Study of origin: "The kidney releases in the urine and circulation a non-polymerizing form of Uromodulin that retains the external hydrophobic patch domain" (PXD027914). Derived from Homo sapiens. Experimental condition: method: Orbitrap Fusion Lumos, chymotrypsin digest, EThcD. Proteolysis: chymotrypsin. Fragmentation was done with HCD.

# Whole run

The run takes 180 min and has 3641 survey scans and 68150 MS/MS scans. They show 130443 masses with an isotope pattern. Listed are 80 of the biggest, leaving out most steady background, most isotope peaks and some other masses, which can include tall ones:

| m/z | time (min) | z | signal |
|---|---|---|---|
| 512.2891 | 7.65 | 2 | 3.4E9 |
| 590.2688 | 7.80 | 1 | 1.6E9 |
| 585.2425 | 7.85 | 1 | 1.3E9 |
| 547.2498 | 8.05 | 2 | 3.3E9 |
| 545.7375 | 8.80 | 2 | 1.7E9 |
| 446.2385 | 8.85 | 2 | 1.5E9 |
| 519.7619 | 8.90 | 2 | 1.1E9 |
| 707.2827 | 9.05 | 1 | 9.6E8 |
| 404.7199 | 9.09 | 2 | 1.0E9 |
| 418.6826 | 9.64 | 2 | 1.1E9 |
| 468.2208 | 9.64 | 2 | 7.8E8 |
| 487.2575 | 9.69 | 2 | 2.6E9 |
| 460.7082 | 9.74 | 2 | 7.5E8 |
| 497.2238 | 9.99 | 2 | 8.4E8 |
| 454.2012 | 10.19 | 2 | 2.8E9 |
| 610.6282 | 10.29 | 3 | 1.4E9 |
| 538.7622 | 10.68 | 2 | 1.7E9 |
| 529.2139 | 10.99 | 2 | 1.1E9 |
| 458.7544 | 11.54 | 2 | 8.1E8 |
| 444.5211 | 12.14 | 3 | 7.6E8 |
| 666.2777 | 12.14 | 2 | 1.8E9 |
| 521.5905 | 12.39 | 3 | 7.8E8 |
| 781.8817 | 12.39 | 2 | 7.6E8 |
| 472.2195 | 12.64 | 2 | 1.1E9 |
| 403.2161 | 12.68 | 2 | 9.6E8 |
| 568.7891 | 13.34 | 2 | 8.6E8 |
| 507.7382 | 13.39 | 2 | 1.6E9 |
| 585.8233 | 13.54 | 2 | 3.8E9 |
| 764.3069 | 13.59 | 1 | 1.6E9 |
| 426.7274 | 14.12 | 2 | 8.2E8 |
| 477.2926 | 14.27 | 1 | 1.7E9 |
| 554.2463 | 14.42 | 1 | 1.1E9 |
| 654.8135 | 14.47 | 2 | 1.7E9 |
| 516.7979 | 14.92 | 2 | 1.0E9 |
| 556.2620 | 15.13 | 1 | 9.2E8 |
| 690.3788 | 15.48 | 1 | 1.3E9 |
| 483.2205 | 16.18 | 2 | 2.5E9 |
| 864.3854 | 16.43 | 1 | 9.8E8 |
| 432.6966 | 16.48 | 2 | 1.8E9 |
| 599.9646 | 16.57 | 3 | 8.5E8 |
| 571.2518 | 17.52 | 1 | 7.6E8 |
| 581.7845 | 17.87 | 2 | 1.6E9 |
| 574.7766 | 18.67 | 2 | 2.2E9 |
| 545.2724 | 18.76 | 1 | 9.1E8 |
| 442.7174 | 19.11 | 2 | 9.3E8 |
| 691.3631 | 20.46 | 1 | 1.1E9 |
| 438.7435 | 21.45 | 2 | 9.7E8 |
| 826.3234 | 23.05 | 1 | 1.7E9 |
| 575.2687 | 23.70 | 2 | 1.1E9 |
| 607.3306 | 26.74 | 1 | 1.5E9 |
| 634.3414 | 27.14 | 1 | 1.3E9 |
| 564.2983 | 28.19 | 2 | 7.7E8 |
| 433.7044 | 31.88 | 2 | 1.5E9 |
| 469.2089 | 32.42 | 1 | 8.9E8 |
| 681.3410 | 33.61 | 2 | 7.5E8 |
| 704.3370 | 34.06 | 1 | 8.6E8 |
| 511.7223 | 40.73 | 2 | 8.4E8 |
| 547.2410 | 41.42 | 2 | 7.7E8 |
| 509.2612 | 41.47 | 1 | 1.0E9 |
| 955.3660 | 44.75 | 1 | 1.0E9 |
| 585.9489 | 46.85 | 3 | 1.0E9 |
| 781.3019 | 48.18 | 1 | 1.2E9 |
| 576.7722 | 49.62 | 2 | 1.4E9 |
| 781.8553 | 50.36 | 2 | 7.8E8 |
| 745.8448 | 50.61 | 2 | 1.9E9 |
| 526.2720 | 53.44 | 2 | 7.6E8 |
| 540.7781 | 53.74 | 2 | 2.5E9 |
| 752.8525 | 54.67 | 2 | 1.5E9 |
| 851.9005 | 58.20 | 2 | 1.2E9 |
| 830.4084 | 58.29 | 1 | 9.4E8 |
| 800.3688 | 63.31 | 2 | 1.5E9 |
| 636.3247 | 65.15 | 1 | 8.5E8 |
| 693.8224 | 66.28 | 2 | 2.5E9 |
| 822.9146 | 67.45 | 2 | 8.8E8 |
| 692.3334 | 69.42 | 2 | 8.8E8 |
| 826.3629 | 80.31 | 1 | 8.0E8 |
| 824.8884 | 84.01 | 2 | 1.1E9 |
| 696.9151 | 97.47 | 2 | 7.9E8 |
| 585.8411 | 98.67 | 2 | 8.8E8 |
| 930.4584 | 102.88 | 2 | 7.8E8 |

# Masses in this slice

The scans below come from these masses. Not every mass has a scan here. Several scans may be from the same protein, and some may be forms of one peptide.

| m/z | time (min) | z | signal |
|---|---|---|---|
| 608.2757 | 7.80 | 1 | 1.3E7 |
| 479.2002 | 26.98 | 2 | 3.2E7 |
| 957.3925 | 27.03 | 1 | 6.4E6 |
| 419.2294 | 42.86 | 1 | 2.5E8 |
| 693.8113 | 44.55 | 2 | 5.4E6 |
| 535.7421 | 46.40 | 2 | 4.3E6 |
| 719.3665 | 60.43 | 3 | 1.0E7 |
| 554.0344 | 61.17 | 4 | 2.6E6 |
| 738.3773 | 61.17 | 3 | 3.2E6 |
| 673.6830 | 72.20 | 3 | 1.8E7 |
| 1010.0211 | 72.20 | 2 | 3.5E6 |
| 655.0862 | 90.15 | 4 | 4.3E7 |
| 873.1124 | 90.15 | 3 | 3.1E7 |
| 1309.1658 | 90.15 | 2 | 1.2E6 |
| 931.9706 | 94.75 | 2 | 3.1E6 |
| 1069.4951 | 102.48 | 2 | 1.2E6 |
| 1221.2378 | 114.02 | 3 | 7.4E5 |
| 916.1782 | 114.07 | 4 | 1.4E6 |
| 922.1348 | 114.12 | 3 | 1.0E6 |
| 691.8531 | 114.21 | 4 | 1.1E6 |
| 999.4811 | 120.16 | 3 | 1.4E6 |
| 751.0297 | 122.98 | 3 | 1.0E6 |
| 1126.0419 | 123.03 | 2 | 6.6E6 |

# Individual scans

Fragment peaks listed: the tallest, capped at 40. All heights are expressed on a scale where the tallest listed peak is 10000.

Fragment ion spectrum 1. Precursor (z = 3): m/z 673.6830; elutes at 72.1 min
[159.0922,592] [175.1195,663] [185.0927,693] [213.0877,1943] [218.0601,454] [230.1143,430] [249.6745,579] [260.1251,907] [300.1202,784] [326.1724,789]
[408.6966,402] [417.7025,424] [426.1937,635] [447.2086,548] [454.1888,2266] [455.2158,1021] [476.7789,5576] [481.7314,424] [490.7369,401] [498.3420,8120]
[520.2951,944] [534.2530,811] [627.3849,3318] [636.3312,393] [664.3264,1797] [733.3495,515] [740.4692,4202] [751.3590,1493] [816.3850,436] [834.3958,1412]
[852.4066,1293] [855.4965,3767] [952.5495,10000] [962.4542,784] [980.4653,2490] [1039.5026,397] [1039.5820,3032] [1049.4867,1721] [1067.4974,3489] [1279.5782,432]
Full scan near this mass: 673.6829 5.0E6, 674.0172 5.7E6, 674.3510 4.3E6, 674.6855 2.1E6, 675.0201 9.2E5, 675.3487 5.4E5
Peptide call: GC[Carbamidomethyl]VHPISTQSPDLEPILR, 99%
Protein: Kininogen-1 (KNG1, P01042)
What each peak is:
  175.1195 y1
  498.3420 y4
  249.6745 y4(2+)
  627.3849 y5
  740.4692 y6
  855.4965 y7
  952.5495 y8
  476.7789 y8(2+)
  1039.5820 y9
  520.2951 y9(2+)
  218.0601 b2
  454.1888 b4
  664.3264 b6
  751.3590 b7
  852.4066 b8
  980.4653 b9
  490.7369 b9(2+)
  1067.4974 b10
  534.2530 b10(2+)
  1279.5782 b12
  733.3495 b7-18
  834.3958 b8-18
  417.7025 b8-18(2+)
  962.4542 b9-18
  481.7314 b9-18(2+)
  1049.4867 b10-18
  426.1937 a4
  636.3312 a6
  1039.5026 a10
  185.0927 int. SP
  213.0877 int. PD
  230.1143 int. TQ
  300.1202 int. SPD
  326.1724 int. PDL
  455.2158 int. PDLE

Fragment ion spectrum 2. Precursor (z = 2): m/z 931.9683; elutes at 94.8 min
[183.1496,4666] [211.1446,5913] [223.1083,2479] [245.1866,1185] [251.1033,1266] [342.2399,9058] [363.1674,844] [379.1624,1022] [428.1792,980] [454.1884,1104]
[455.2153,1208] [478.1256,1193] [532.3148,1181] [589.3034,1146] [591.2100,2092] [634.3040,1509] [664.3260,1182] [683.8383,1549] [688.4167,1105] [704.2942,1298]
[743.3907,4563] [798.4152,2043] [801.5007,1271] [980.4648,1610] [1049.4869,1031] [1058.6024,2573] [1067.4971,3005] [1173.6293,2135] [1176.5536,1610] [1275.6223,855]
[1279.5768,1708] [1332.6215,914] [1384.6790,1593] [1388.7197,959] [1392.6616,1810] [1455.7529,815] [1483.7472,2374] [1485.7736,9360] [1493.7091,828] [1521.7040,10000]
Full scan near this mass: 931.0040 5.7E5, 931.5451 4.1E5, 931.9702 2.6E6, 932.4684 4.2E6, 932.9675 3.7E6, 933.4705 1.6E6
Against scan 1, this peptide measures about 156.11 Da lighter. Shared peaks include scan 1's b4, b6, b9, b10 and b12. Shifted by that mass: scan 1's y4 to 342.2399 (y3 here).
Peptide call: GC[Carbamidomethyl]VHPISTQSPDLEPIL, 99%
Protein: Kininogen-1 (KNG1, P01042)
What each peak is:
  245.1866 y2
  342.2399 y3
  454.1884 b4
  664.3260 b6
  980.4648 b9
  1067.4971 b10
  1279.5768 b12
  1392.6616 b13
  1521.7040 b14
  1049.4869 b10-18
  1493.7091 a14
  428.1792 int. QSPD
  455.2153 int. PDLE

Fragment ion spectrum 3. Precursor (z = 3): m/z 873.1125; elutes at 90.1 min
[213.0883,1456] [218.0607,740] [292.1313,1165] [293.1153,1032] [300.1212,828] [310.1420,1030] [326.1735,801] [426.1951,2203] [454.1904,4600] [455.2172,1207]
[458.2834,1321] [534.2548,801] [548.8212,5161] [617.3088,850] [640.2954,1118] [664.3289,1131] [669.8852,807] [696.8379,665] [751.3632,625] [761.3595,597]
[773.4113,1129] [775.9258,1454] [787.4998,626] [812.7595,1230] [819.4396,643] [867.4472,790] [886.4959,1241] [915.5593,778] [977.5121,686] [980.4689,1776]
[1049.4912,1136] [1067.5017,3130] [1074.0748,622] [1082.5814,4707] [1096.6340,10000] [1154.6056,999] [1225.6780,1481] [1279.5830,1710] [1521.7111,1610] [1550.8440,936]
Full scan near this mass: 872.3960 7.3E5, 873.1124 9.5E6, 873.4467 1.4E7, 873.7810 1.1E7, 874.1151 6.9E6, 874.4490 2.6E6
Against scan 1, this peptide measures about 598.29 Da heavier. Recurring here: scan 1's b2, b4, b6, b7, b9, b10, b10(2+) and b12. Shifted by that mass, divided by the ion's charge: scan 1's y1 to 773.4113 (y6 here), y4 to 1096.6340 (y9 here), y4(2+) to 548.8212 (y9(2+) here), y5 to 1225.6780 (y10 here), y8 to 1550.8440 (y13 here).
Peptide call: GC[Carbamidomethyl]VHPISTQSPDLEPILRHGIQY, 99%
Protein: Kininogen-1 (KNG1, P01042)
What each peak is:
  310.1420 y2
  617.3088 y5
  773.4113 y6
  886.4959 y7
  1096.6340 y9
  548.8212 y9(2+)
  1225.6780 y10
  669.8852 y11(2+)
  1550.8440 y13
  775.9258 y13(2+)
  819.4396 y14(2+)
  977.5121 y17(2+)
  1082.5814 y19(2+)
  218.0607 b2
  454.1904 b4
  664.3289 b6
  751.3632 b7
  980.4689 b9
  1067.5017 b10
  534.2548 b10(2+)
  1279.5830 b12
  640.2954 b12(2+)
  696.8379 b13(2+)
  1521.7111 b14
  761.3595 b14(2+)
  1154.6056 b21(2+)
  292.1313 y2-18
  293.1153 y2-17
  1074.0748 y19-17(2+)
  1049.4912 b10-18
  426.1951 a4
  867.4472 parent-17(3+)
  213.0883 int. PD
  300.1212 int. SPD
  326.1735 int. PDL
  455.2172 int. PDLE

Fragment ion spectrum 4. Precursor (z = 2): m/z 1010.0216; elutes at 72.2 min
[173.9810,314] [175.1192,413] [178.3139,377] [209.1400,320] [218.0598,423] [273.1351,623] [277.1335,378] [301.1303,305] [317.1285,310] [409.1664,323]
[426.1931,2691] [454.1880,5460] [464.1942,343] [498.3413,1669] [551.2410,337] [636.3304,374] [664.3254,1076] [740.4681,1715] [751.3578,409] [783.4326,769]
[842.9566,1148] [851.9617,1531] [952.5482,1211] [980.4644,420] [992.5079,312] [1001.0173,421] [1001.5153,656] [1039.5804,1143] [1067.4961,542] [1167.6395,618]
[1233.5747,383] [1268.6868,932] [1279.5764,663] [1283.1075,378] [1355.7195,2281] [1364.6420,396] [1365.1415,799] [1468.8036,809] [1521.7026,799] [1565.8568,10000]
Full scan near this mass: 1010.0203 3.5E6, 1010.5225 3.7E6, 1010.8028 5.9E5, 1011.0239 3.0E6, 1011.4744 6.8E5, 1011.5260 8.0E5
The same neutral mass as scan 1, in a different charge state and at about the same time. Shared peaks include that scan's b9, b10, b12, y1, y4, y6, y8 and y9.
Peptide call: GC[Carbamidomethyl]VHPISTQSPDLEPILR, 99%
Protein: Kininogen-1 (KNG1, P01042)
What each peak is:
  175.1192 y1
  498.3413 y4
  740.4681 y6
  952.5482 y8
  1039.5804 y9
  1167.6395 y10
  1268.6868 y11
  1355.7195 y12
  1468.8036 y13
  1565.8568 y14
  783.4326 y14(2+)
  851.9617 y15(2+)
  218.0598 b2
  317.1285 b3
  454.1880 b4
  551.2410 b5
  664.3254 b6
  751.3578 b7
  980.4644 b9
  1067.4961 b10
  1279.5764 b12
  1521.7026 b14
  842.9566 y15-18(2+)
  426.1931 a4
  636.3304 a6
  1001.0173 parent-18(2+)
  1001.5153 parent-17(2+)

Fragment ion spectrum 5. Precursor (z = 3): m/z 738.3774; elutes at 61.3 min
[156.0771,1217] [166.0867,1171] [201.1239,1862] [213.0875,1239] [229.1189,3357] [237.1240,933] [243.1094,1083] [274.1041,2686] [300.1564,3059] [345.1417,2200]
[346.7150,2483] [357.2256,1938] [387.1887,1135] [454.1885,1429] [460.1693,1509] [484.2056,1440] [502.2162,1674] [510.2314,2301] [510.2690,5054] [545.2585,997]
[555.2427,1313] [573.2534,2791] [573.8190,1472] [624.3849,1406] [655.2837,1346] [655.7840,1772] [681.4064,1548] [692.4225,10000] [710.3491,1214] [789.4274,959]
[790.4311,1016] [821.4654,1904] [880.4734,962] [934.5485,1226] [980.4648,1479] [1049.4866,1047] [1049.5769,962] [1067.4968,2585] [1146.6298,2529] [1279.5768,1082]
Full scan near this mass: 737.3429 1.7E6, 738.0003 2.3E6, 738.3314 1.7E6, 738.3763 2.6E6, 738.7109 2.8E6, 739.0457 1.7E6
Relative to scan 4, this peptide measures about 194.08 Da heavier. Recurring here: scan 4's b4, b9, b10 and b12. Shifted by that mass, divided by the ion's charge: that scan's y4 to 692.4225 (y6 here), y6 to 934.5485 (y8 here), y8 to 1146.6298 (y10 here), y14(2+) to 880.4734 (y16(2+) here).
Peptide call: GC[Carbamidomethyl]VHPISTQSPDLEPILRHG, 90%
Protein: Kininogen-1 (KNG1, P01042)
What each peak is:
  692.4225 y6
  346.7150 y6(2+)
  821.4654 y7
  934.5485 y8
  1049.5769 y9
  1146.6298 y10
  573.8190 y10(2+)
  880.4734 y16(2+)
  454.1885 b4
  980.4648 b9
  1067.4968 b10
  1279.5768 b12
  1049.4866 b10-18

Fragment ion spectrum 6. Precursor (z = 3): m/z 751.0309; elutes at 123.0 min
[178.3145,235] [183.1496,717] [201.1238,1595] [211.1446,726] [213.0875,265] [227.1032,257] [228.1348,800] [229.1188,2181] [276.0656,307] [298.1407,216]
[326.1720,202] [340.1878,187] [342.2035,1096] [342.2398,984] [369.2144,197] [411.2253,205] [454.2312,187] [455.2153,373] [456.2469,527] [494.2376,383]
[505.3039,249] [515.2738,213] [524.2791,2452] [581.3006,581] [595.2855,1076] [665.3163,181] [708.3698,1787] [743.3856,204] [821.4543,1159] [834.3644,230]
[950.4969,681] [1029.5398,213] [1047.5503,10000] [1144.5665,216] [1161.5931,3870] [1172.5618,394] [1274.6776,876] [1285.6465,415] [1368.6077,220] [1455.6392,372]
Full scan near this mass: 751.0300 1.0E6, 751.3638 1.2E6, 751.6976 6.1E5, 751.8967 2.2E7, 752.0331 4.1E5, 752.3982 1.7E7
Relative to scan 2, this peptide measures about 388.15 Da heavier. Shared peaks include scan 2's y3. Shifted by that mass: that scan's b9 to 1368.6077 (b12 here), b10 to 1455.6392 (b13 here).
Peptide call: DC[Carbamidomethyl]LGC[Carbamidomethyl]VHPISTQSPDLEPIL, 90%
Protein: Kininogen-1 (KNG1, P01042)
What each peak is:
  342.2398 y3
  276.0656 b2
  1368.6077 b12
  1455.6392 b13
  834.3644 b15(2+)
Further peaks fit a co-eluting peptide: DIINPEIITRDGF, charge 2, m/z 751.90; its peaks: b2 229.1188, b3 342.2035, b4 456.2469, y4 494.2376, y5 595.2855, y6 708.3698, y7 821.4543, y8 950.4969, y9 1047.5503, y10 1161.5931, y11 1274.6776

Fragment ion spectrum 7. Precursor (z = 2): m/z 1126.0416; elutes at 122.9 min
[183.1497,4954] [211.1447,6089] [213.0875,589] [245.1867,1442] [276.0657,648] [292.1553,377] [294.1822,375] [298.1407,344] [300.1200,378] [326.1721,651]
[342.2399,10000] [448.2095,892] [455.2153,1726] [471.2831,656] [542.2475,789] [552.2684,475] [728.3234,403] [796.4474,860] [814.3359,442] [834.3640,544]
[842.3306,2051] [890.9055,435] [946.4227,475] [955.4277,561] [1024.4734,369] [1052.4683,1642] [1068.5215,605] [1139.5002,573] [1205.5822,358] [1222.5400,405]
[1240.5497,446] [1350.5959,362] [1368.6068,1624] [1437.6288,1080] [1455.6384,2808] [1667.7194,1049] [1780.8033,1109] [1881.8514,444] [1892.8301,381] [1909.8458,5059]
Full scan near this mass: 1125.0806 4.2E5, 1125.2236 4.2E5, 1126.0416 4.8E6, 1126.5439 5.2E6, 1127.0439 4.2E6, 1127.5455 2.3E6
The same neutral mass as scan 6, in a different charge state and at about the same time. Recurring here: scan 6's b2, b12, b13, b15(2+) and y3.
Peptide call: DC[Carbamidomethyl]LGC[Carbamidomethyl]VHPISTQSPDLEPIL, 99%
Protein: Kininogen-1 (KNG1, P01042)
What each peak is:
  245.1867 y2
  342.2399 y3
  471.2831 y4
  796.4474 y7
  1068.5215 y19(2+)
  276.0657 b2
  842.3306 b7
  1052.4683 b9
  1139.5002 b10
  1240.5497 b11
  1368.6068 b12
  1455.6384 b13
  728.3234 b13(2+)
  1667.7194 b15
  834.3640 b15(2+)
  1780.8033 b16
  890.9055 b16(2+)
  1909.8458 b17
  955.4277 b17(2+)
  1222.5400 b11-18
  1350.5959 b12-18
  1437.6288 b13-18
  1892.8301 b17-17
  946.4227 b17-18(2+)
  814.3359 a7
  1024.4734 a9
  1881.8514 a17
  183.1497 int. PI-28
  211.1447 int. PI
  213.0875 int. PD
  300.1200 int. SPD
  326.1721 int. PDL
  455.2153 int. PDLE
  552.2684 int. PDLEP

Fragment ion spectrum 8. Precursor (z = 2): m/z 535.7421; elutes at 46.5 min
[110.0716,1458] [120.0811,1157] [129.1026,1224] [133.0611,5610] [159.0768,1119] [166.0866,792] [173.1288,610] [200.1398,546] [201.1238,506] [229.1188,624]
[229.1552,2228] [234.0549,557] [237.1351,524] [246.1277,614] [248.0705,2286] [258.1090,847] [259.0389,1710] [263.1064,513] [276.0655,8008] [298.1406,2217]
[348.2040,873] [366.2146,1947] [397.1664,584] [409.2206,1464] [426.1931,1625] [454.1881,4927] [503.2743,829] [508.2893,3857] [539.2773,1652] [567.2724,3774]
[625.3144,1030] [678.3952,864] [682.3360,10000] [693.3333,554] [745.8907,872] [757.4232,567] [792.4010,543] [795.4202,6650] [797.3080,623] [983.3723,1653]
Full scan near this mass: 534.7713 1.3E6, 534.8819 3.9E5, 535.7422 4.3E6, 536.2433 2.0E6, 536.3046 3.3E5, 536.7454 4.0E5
Peptide call: DC[Carbamidomethyl]LGC[Carbamidomethyl]VHPI, 99%
Protein: Kininogen-1 (KNG1, P01042)
What each peak is:
  229.1552 y2
  366.2146 y3
  625.3144 y5
  682.3360 y6
  795.4202 y7
  276.0655 b2
  348.2040 y3-18
  248.0705 a2
  237.1351 int. VH
  397.1664 int. C[Carbamidomethyl]VH
  454.1881 int. GC[Carbamidomethyl]VH
  110.0716 H immonium

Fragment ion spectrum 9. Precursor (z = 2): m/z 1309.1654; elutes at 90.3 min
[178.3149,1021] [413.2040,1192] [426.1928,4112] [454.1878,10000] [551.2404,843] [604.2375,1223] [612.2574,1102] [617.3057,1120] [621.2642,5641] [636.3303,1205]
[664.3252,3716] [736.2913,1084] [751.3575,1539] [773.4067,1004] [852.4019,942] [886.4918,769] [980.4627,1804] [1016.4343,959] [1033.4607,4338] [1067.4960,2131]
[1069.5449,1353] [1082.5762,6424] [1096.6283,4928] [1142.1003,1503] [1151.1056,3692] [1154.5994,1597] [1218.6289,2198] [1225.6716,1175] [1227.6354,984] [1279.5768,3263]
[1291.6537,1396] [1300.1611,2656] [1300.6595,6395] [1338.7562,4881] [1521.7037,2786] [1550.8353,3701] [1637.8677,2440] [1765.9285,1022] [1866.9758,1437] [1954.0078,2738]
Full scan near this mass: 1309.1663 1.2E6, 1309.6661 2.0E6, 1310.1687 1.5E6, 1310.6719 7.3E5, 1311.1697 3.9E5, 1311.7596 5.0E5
The same neutral mass as scan 3, in a different charge state and at about the same time. Recurring here: that scan's b21(2+), y5, y6, y7, y9, y10, y13 and y19(2+).
Peptide call: GC[Carbamidomethyl]VHPISTQSPDLEPILRHGIQY, 99%
Protein: Kininogen-1 (KNG1, P01042)
What each peak is:
  617.3057 y5
  773.4067 y6
  886.4918 y7
  1096.6283 y9
  1225.6716 y10
  1338.7562 y11
  1550.8353 y13
  1637.8677 y14
  1765.9285 y15
  1866.9758 y16
  1954.0078 y17
  1082.5762 y19(2+)
  1151.1056 y20(2+)
  454.1878 b4
  551.2404 b5
  664.3252 b6
  751.3575 b7
  852.4019 b8
  980.4627 b9
  1067.4960 b10
  1279.5768 b12
  1521.7037 b14
  1069.5449 b19(2+)
  1154.5994 b21(2+)
  1218.6289 b22(2+)
  1142.1003 y20-18(2+)
  426.1928 a4
  636.3303 a6
  1300.1611 parent-18(2+)
  1300.6595 parent-17(2+)
  413.2040 int. SPDL

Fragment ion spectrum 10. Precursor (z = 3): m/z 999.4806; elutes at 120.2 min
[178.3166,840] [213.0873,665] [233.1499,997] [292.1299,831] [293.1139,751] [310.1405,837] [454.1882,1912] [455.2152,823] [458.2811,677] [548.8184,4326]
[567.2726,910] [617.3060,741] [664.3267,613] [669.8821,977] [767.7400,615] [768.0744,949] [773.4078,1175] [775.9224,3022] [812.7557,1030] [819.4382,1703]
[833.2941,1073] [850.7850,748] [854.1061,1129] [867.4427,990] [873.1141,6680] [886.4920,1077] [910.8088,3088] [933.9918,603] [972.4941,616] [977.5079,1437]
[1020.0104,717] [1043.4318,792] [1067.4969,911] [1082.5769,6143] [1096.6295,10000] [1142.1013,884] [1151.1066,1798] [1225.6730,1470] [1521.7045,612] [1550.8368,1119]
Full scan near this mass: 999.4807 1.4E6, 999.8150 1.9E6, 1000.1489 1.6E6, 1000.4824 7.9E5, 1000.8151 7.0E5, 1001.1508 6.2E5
Against scan 9, this peptide measures about 379.10 Da heavier. Shared peaks include scan 9's y5, y6, y7, y9, y10, y13, y19(2+) and y20(2+). Shifted by that mass: scan 9's b4 to 833.2941 (b7 here), b6 to 1043.4318 (b9 here).
Peptide call: DC[Trioxidation]LGC[Carbamidomethyl]VHPISTQSPDLEPILRHGIQY, 85%
Protein: Kininogen-1 (KNG1, P01042)
What each peak is:
  310.1405 y2
  617.3060 y5
  773.4078 y6
  886.4920 y7
  1096.6295 y9
  548.8184 y9(2+)
  1225.6730 y10
  669.8821 y11(2+)
  1550.8368 y13
  775.9224 y13(2+)
  819.4382 y14(2+)
  933.9918 y16(2+)
  977.5079 y17(2+)
  1082.5769 y19(2+)
  1151.1066 y20(2+)
  873.1141 y23(3+)
  910.8088 y24(3+)
  833.2941 b7
  1043.4318 b9
  292.1299 y2-18
  293.1139 y2-17
  1142.1013 y20-18(2+)
  213.0873 int. PD
  454.1882 int. GC[Carbamidomethyl]VH
  455.2152 int. PDLE

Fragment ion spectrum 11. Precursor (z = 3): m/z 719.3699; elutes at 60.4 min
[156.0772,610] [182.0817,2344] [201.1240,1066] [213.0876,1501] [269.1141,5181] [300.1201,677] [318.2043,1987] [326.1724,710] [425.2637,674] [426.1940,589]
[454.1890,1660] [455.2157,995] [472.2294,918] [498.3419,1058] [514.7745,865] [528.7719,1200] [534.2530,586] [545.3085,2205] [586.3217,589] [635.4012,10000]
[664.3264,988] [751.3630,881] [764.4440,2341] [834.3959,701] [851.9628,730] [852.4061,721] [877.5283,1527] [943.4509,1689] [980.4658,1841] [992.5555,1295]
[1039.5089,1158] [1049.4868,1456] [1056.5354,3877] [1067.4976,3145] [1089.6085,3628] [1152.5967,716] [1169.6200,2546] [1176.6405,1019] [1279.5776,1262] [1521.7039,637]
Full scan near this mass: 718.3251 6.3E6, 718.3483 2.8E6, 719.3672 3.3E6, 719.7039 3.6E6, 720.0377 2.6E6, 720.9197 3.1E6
Against scan 5, the neutral mass is about 57.02 Da lighter. Shared peaks include scan 5's b4, b9, b10 and b12. Moved by the same mass, divided by the ion's charge: scan 5's y6 to 635.4012 (y5 here), y6(2+) to 318.2043 (y5(2+) here), y7 to 764.4440 (y6 here), y8 to 877.5283 (y7 here), y9 to 992.5555 (y8 here).
Peptide call: GC[Carbamidomethyl]VHPISTQSPDLEPILRH, 99%
Protein: Kininogen-1 (KNG1, P01042)
What each peak is:
  156.0772 y1
  425.2637 y3
  635.4012 y5
  318.2043 y5(2+)
  764.4440 y6
  877.5283 y7
  992.5555 y8
  1089.6085 y9
  545.3085 y9(2+)
  1176.6405 y10
  851.9628 y15(2+)
  454.1890 b4
  664.3264 b6
  751.3630 b7
  852.4061 b8
  980.4658 b9
  1067.4976 b10
  534.2530 b10(2+)
  1279.5776 b12
  1521.7039 b14
  834.3959 b8-18
  1049.4868 b10-18
  426.1940 a4
  1039.5089 a10
  201.1240 int. IS
  213.0876 int. PD
  300.1201 int. SPD
  326.1724 int. PDL
  455.2157 int. PDLE

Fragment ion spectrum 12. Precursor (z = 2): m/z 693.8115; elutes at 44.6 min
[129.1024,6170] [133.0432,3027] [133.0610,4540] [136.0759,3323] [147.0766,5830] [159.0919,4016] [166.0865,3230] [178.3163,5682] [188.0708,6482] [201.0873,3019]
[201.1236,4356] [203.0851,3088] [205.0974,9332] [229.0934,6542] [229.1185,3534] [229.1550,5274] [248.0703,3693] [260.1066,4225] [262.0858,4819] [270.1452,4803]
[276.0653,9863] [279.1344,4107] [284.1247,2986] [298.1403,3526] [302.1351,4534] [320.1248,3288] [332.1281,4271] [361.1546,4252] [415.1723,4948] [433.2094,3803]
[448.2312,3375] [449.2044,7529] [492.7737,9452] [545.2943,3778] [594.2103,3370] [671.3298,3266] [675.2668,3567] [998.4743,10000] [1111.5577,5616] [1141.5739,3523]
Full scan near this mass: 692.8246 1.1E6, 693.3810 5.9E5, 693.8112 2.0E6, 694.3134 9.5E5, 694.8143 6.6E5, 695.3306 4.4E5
Against scan 8, this peptide measures about 316.14 Da heavier. The peaks in common include that scan's b2. Shifted by that mass: scan 8's y2 to 545.2943 (y5 here), y6 to 998.4743 (y9 here), y7 to 1111.5577 (y10 here).
Peptide call: DC[Carbamidomethyl]LGC[Carbamidomethyl]VHPISTQ, 70%
Protein: Kininogen-1 (KNG1, P01042), if the peptide is right
What each peak is:
  147.0766 y1
  545.2943 y5
  998.4743 y9
  1111.5577 y10
  276.0653 b2
  248.0703 a2
  361.1546 a3
  133.0432 C(cam) immonium

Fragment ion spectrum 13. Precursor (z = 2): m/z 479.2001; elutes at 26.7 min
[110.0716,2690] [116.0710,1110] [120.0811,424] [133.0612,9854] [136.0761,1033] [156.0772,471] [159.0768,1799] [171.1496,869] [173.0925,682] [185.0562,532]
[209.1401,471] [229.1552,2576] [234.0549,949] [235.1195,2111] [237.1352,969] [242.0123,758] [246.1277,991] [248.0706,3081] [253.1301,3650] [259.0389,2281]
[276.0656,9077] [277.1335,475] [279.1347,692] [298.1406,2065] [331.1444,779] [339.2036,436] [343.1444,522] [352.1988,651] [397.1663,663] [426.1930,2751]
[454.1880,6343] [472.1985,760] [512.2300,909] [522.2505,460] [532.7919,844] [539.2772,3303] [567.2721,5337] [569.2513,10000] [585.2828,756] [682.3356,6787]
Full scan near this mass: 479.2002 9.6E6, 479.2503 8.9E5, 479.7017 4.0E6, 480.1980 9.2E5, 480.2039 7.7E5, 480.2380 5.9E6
Compared with scan 8, this peptide measures about 113.08 Da lighter. Recurring here: that scan's b2. Shifted by that mass: scan 8's y2 to 116.0710 (y1 here), y3 to 253.1301 (y2 here), y5 to 512.2300 (y4 here), y6 to 569.2513 (y5 here), y7 to 682.3356 (y6 here).
Peptide call: DC[Carbamidomethyl]LGC[Carbamidomethyl]VHP, 99%
Protein: Kininogen-1 (KNG1, P01042)
What each peak is:
  116.0710 y1
  253.1301 y2
  352.1988 y3
  512.2300 y4
  569.2513 y5
  682.3356 y6
  276.0656 b2
  235.1195 y2-18
  248.0706 a2
  209.1401 int. VH-28
  237.1352 int. VH
  331.1444 int. C[Carbamidomethyl]LG
  397.1663 int. C[Carbamidomethyl]VH
  454.1880 int. GC[Carbamidomethyl]VH
  110.0716 H immonium

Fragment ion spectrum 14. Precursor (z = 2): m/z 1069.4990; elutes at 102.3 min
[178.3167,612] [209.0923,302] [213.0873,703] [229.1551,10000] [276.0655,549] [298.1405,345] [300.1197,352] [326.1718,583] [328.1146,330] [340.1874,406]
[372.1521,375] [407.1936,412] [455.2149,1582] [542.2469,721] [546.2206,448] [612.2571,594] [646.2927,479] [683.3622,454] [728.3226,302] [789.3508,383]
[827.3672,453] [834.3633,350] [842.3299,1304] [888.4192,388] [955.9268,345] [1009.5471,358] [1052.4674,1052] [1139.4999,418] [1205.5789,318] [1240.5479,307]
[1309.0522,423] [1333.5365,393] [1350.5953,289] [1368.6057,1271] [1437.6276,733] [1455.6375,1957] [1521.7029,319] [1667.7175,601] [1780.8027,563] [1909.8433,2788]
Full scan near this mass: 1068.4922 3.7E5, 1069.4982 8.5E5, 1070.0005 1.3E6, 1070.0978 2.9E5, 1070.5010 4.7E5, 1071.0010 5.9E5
Compared with scan 7, the neutral mass is about 113.09 Da lighter. Recurring here: scan 7's b11, b12, b13, b13(2+), b15, b15(2+), b16 and b17. Shifted by that mass: scan 7's y3 to 229.1551 (y2 here), y7 to 683.3622 (y6 here).
Peptide call: DC[Carbamidomethyl]LGC[Carbamidomethyl]VHPISTQSPDLEPI, 99%
Protein: Kininogen-1 (KNG1, P01042)
What each peak is:
  229.1551 y2
  683.3622 y6
  276.0655 b2
  842.3299 b7
  1052.4674 b9
  1139.4999 b10
  1240.5479 b11
  1368.6057 b12
  1455.6375 b13
  728.3226 b13(2+)
  1667.7175 b15
  834.3633 b15(2+)
  1780.8027 b16
  1909.8433 b17
  340.1874 y3-18
  1350.5953 b12-18
  1437.6276 b13-18
  213.0873 int. PD
  300.1197 int. SPD
  326.1718 int. PDL
  455.2149 int. PDLE

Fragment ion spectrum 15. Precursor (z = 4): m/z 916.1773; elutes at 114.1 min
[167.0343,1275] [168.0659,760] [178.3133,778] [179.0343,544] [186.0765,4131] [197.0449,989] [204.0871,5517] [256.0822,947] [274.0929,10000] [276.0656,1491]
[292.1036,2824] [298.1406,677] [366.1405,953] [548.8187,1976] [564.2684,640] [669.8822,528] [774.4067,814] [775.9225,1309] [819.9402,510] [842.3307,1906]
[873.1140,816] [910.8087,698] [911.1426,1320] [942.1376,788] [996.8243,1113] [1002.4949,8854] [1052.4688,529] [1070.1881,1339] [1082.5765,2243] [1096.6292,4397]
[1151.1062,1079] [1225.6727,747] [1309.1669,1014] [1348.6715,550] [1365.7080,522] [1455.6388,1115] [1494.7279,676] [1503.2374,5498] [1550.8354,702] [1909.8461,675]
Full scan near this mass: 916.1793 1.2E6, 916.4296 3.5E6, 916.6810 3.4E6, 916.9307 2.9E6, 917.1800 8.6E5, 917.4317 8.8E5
Peptide call: DC[Carbamidomethyl]LGC[Carbamidomethyl]VHPISTQSPDLEPILRHGIQY + O-linked sugar of composition HexNAc1Hex1NeuAc1 (+656.228 Da) (site open), 90%
Protein: Kininogen-1 (KNG1, P01042)
What each peak is:
  1096.6292 y9
  548.8187 y9(2+)
  1225.6727 y10
  669.8822 y11(2+)
  1550.8354 y13
  775.9225 y13(2+)
  1082.5765 y19(2+)
  1151.1062 y20(2+)
  1309.1669 y23(2+)
  873.1140 y23(3+)
  1365.7080 y24(2+)
  910.8087 y24(3+)
  276.0656 b2
  842.3307 b7
  1052.4688 b9
  1455.6388 b13
  1909.8461 b17
  1348.6715 b24(2+)
  942.1376 b25(3+)
  168.0659 HexNAc-2H2O
  186.0765 HexNAc-H2O
  204.0871 HexNAc
  274.0929 NeuAc-H2O
  292.1036 NeuAc
  366.1405 HexHexNAc
  1002.4949 Y0(3+)
  1070.1881 Y1(3+)
  1503.2374 Y0(2+)
  911.1426 y24(3+) iso1

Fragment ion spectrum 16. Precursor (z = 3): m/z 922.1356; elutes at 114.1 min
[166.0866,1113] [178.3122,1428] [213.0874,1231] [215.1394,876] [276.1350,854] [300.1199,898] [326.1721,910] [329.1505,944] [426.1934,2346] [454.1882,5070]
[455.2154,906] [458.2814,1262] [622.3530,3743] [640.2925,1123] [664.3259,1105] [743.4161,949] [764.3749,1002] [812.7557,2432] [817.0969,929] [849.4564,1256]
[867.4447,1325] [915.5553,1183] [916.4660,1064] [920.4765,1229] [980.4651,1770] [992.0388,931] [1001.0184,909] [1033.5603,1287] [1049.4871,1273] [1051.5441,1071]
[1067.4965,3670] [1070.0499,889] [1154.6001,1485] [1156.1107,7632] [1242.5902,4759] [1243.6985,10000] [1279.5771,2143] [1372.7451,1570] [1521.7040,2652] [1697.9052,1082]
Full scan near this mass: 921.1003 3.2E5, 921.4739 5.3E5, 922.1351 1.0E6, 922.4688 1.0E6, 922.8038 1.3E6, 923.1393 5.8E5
Against scan 9, the neutral mass is about 147.07 Da heavier. The peaks in common include scan 9's b4, b6, b9, b10, b12, b14 and b21(2+). Shifted by that mass: that scan's y5 to 764.3749 (y6 here), y6 to 920.4765 (y7 here), y7 to 1033.5603 (y8 here), y9 to 1243.6985 (y10 here), y10 to 1372.7451 (y11 here).
Peptide call: GC[Carbamidomethyl]VHPISTQSPDLEPILRHGIQYF, 99%
Protein: Kininogen-1 (KNG1, P01042)
What each peak is:
  166.0866 y1
  329.1505 y2
  764.3749 y6
  920.4765 y7
  1033.5603 y8
  1243.6985 y10
  622.3530 y10(2+)
  1372.7451 y11
  743.4161 y12(2+)
  1697.9052 y14
  849.4564 y14(2+)
  1156.1107 y20(2+)
  454.1882 b4
  664.3259 b6
  980.4651 b9
  1067.4965 b10
  1279.5771 b12
  640.2925 b12(2+)
  1521.7040 b14
  1001.0184 b18(2+)
  1154.6001 b21(2+)
  1049.4871 b10-18
  426.1934 a4
  916.4660 parent-17(3+)
  213.0874 int. PD
  300.1199 int. SPD
  326.1721 int. PDL
  455.2154 int. PDLE

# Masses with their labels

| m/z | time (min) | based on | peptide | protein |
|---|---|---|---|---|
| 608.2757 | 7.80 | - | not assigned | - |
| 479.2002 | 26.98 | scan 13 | DC[Carbamidomethyl]LGC[Carbamidomethyl]VHP | KNG1 |
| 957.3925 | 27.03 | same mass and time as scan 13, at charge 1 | DC[Carbamidomethyl]LGC[Carbamidomethyl]VHP | KNG1 |
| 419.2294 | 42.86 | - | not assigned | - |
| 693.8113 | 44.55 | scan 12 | DC[Carbamidomethyl]LGC[Carbamidomethyl]VHPISTQ (uncertain) | KNG1, if the peptide is right |
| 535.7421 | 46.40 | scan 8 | DC[Carbamidomethyl]LGC[Carbamidomethyl]VHPI | KNG1 |
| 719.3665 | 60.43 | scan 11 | GC[Carbamidomethyl]VHPISTQSPDLEPILRH | KNG1 |
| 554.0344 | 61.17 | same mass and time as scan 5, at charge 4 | GC[Carbamidomethyl]VHPISTQSPDLEPILRHG | KNG1 |
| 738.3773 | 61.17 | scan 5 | GC[Carbamidomethyl]VHPISTQSPDLEPILRHG | KNG1 |
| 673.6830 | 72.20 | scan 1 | GC[Carbamidomethyl]VHPISTQSPDLEPILR | KNG1 |
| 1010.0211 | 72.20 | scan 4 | GC[Carbamidomethyl]VHPISTQSPDLEPILR | KNG1 |
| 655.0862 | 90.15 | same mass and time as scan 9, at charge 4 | GC[Carbamidomethyl]VHPISTQSPDLEPILRHGIQY | KNG1 |
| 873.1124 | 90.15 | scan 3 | GC[Carbamidomethyl]VHPISTQSPDLEPILRHGIQY | KNG1 |
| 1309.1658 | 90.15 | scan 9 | GC[Carbamidomethyl]VHPISTQSPDLEPILRHGIQY | KNG1 |
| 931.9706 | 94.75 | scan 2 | GC[Carbamidomethyl]VHPISTQSPDLEPIL | KNG1 |
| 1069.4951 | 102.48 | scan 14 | DC[Carbamidomethyl]LGC[Carbamidomethyl]VHPISTQSPDLEPI | KNG1 |
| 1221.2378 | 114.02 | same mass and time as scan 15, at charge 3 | DC[Carbamidomethyl]LGC[Carbamidomethyl]VHPISTQSPDLEPILRHGIQY with O-linked sugar of composition HexNAc1Hex1NeuAc1 (+656.228 Da); the site is not settled | KNG1 |
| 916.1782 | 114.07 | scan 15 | DC[Carbamidomethyl]LGC[Carbamidomethyl]VHPISTQSPDLEPILRHGIQY with O-linked sugar of composition HexNAc1Hex1NeuAc1 (+656.228 Da) (unlocalised) | KNG1 |
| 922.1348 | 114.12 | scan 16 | GC[Carbamidomethyl]VHPISTQSPDLEPILRHGIQYF | KNG1 |
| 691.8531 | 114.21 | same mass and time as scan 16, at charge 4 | GC[Carbamidomethyl]VHPISTQSPDLEPILRHGIQYF | KNG1 |
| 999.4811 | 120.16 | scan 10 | DC[Trioxidation]LGC[Carbamidomethyl]VHPISTQSPDLEPILRHGIQY | KNG1 |
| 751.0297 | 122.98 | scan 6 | DC[Carbamidomethyl]LGC[Carbamidomethyl]VHPISTQSPDLEPIL | KNG1 |
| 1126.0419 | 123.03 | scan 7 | DC[Carbamidomethyl]LGC[Carbamidomethyl]VHPISTQSPDLEPIL | KNG1 |

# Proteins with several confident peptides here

- Scans 1, 2, 3, 4, 5, 6, 7, 8, 9, 10, 11, 13, 14, 15 and 16: 11 peptides of Kininogen-1 (KNG1, P01042). These scans cover residues 141-167 of its 644 residues. Scan 12 may belong here too.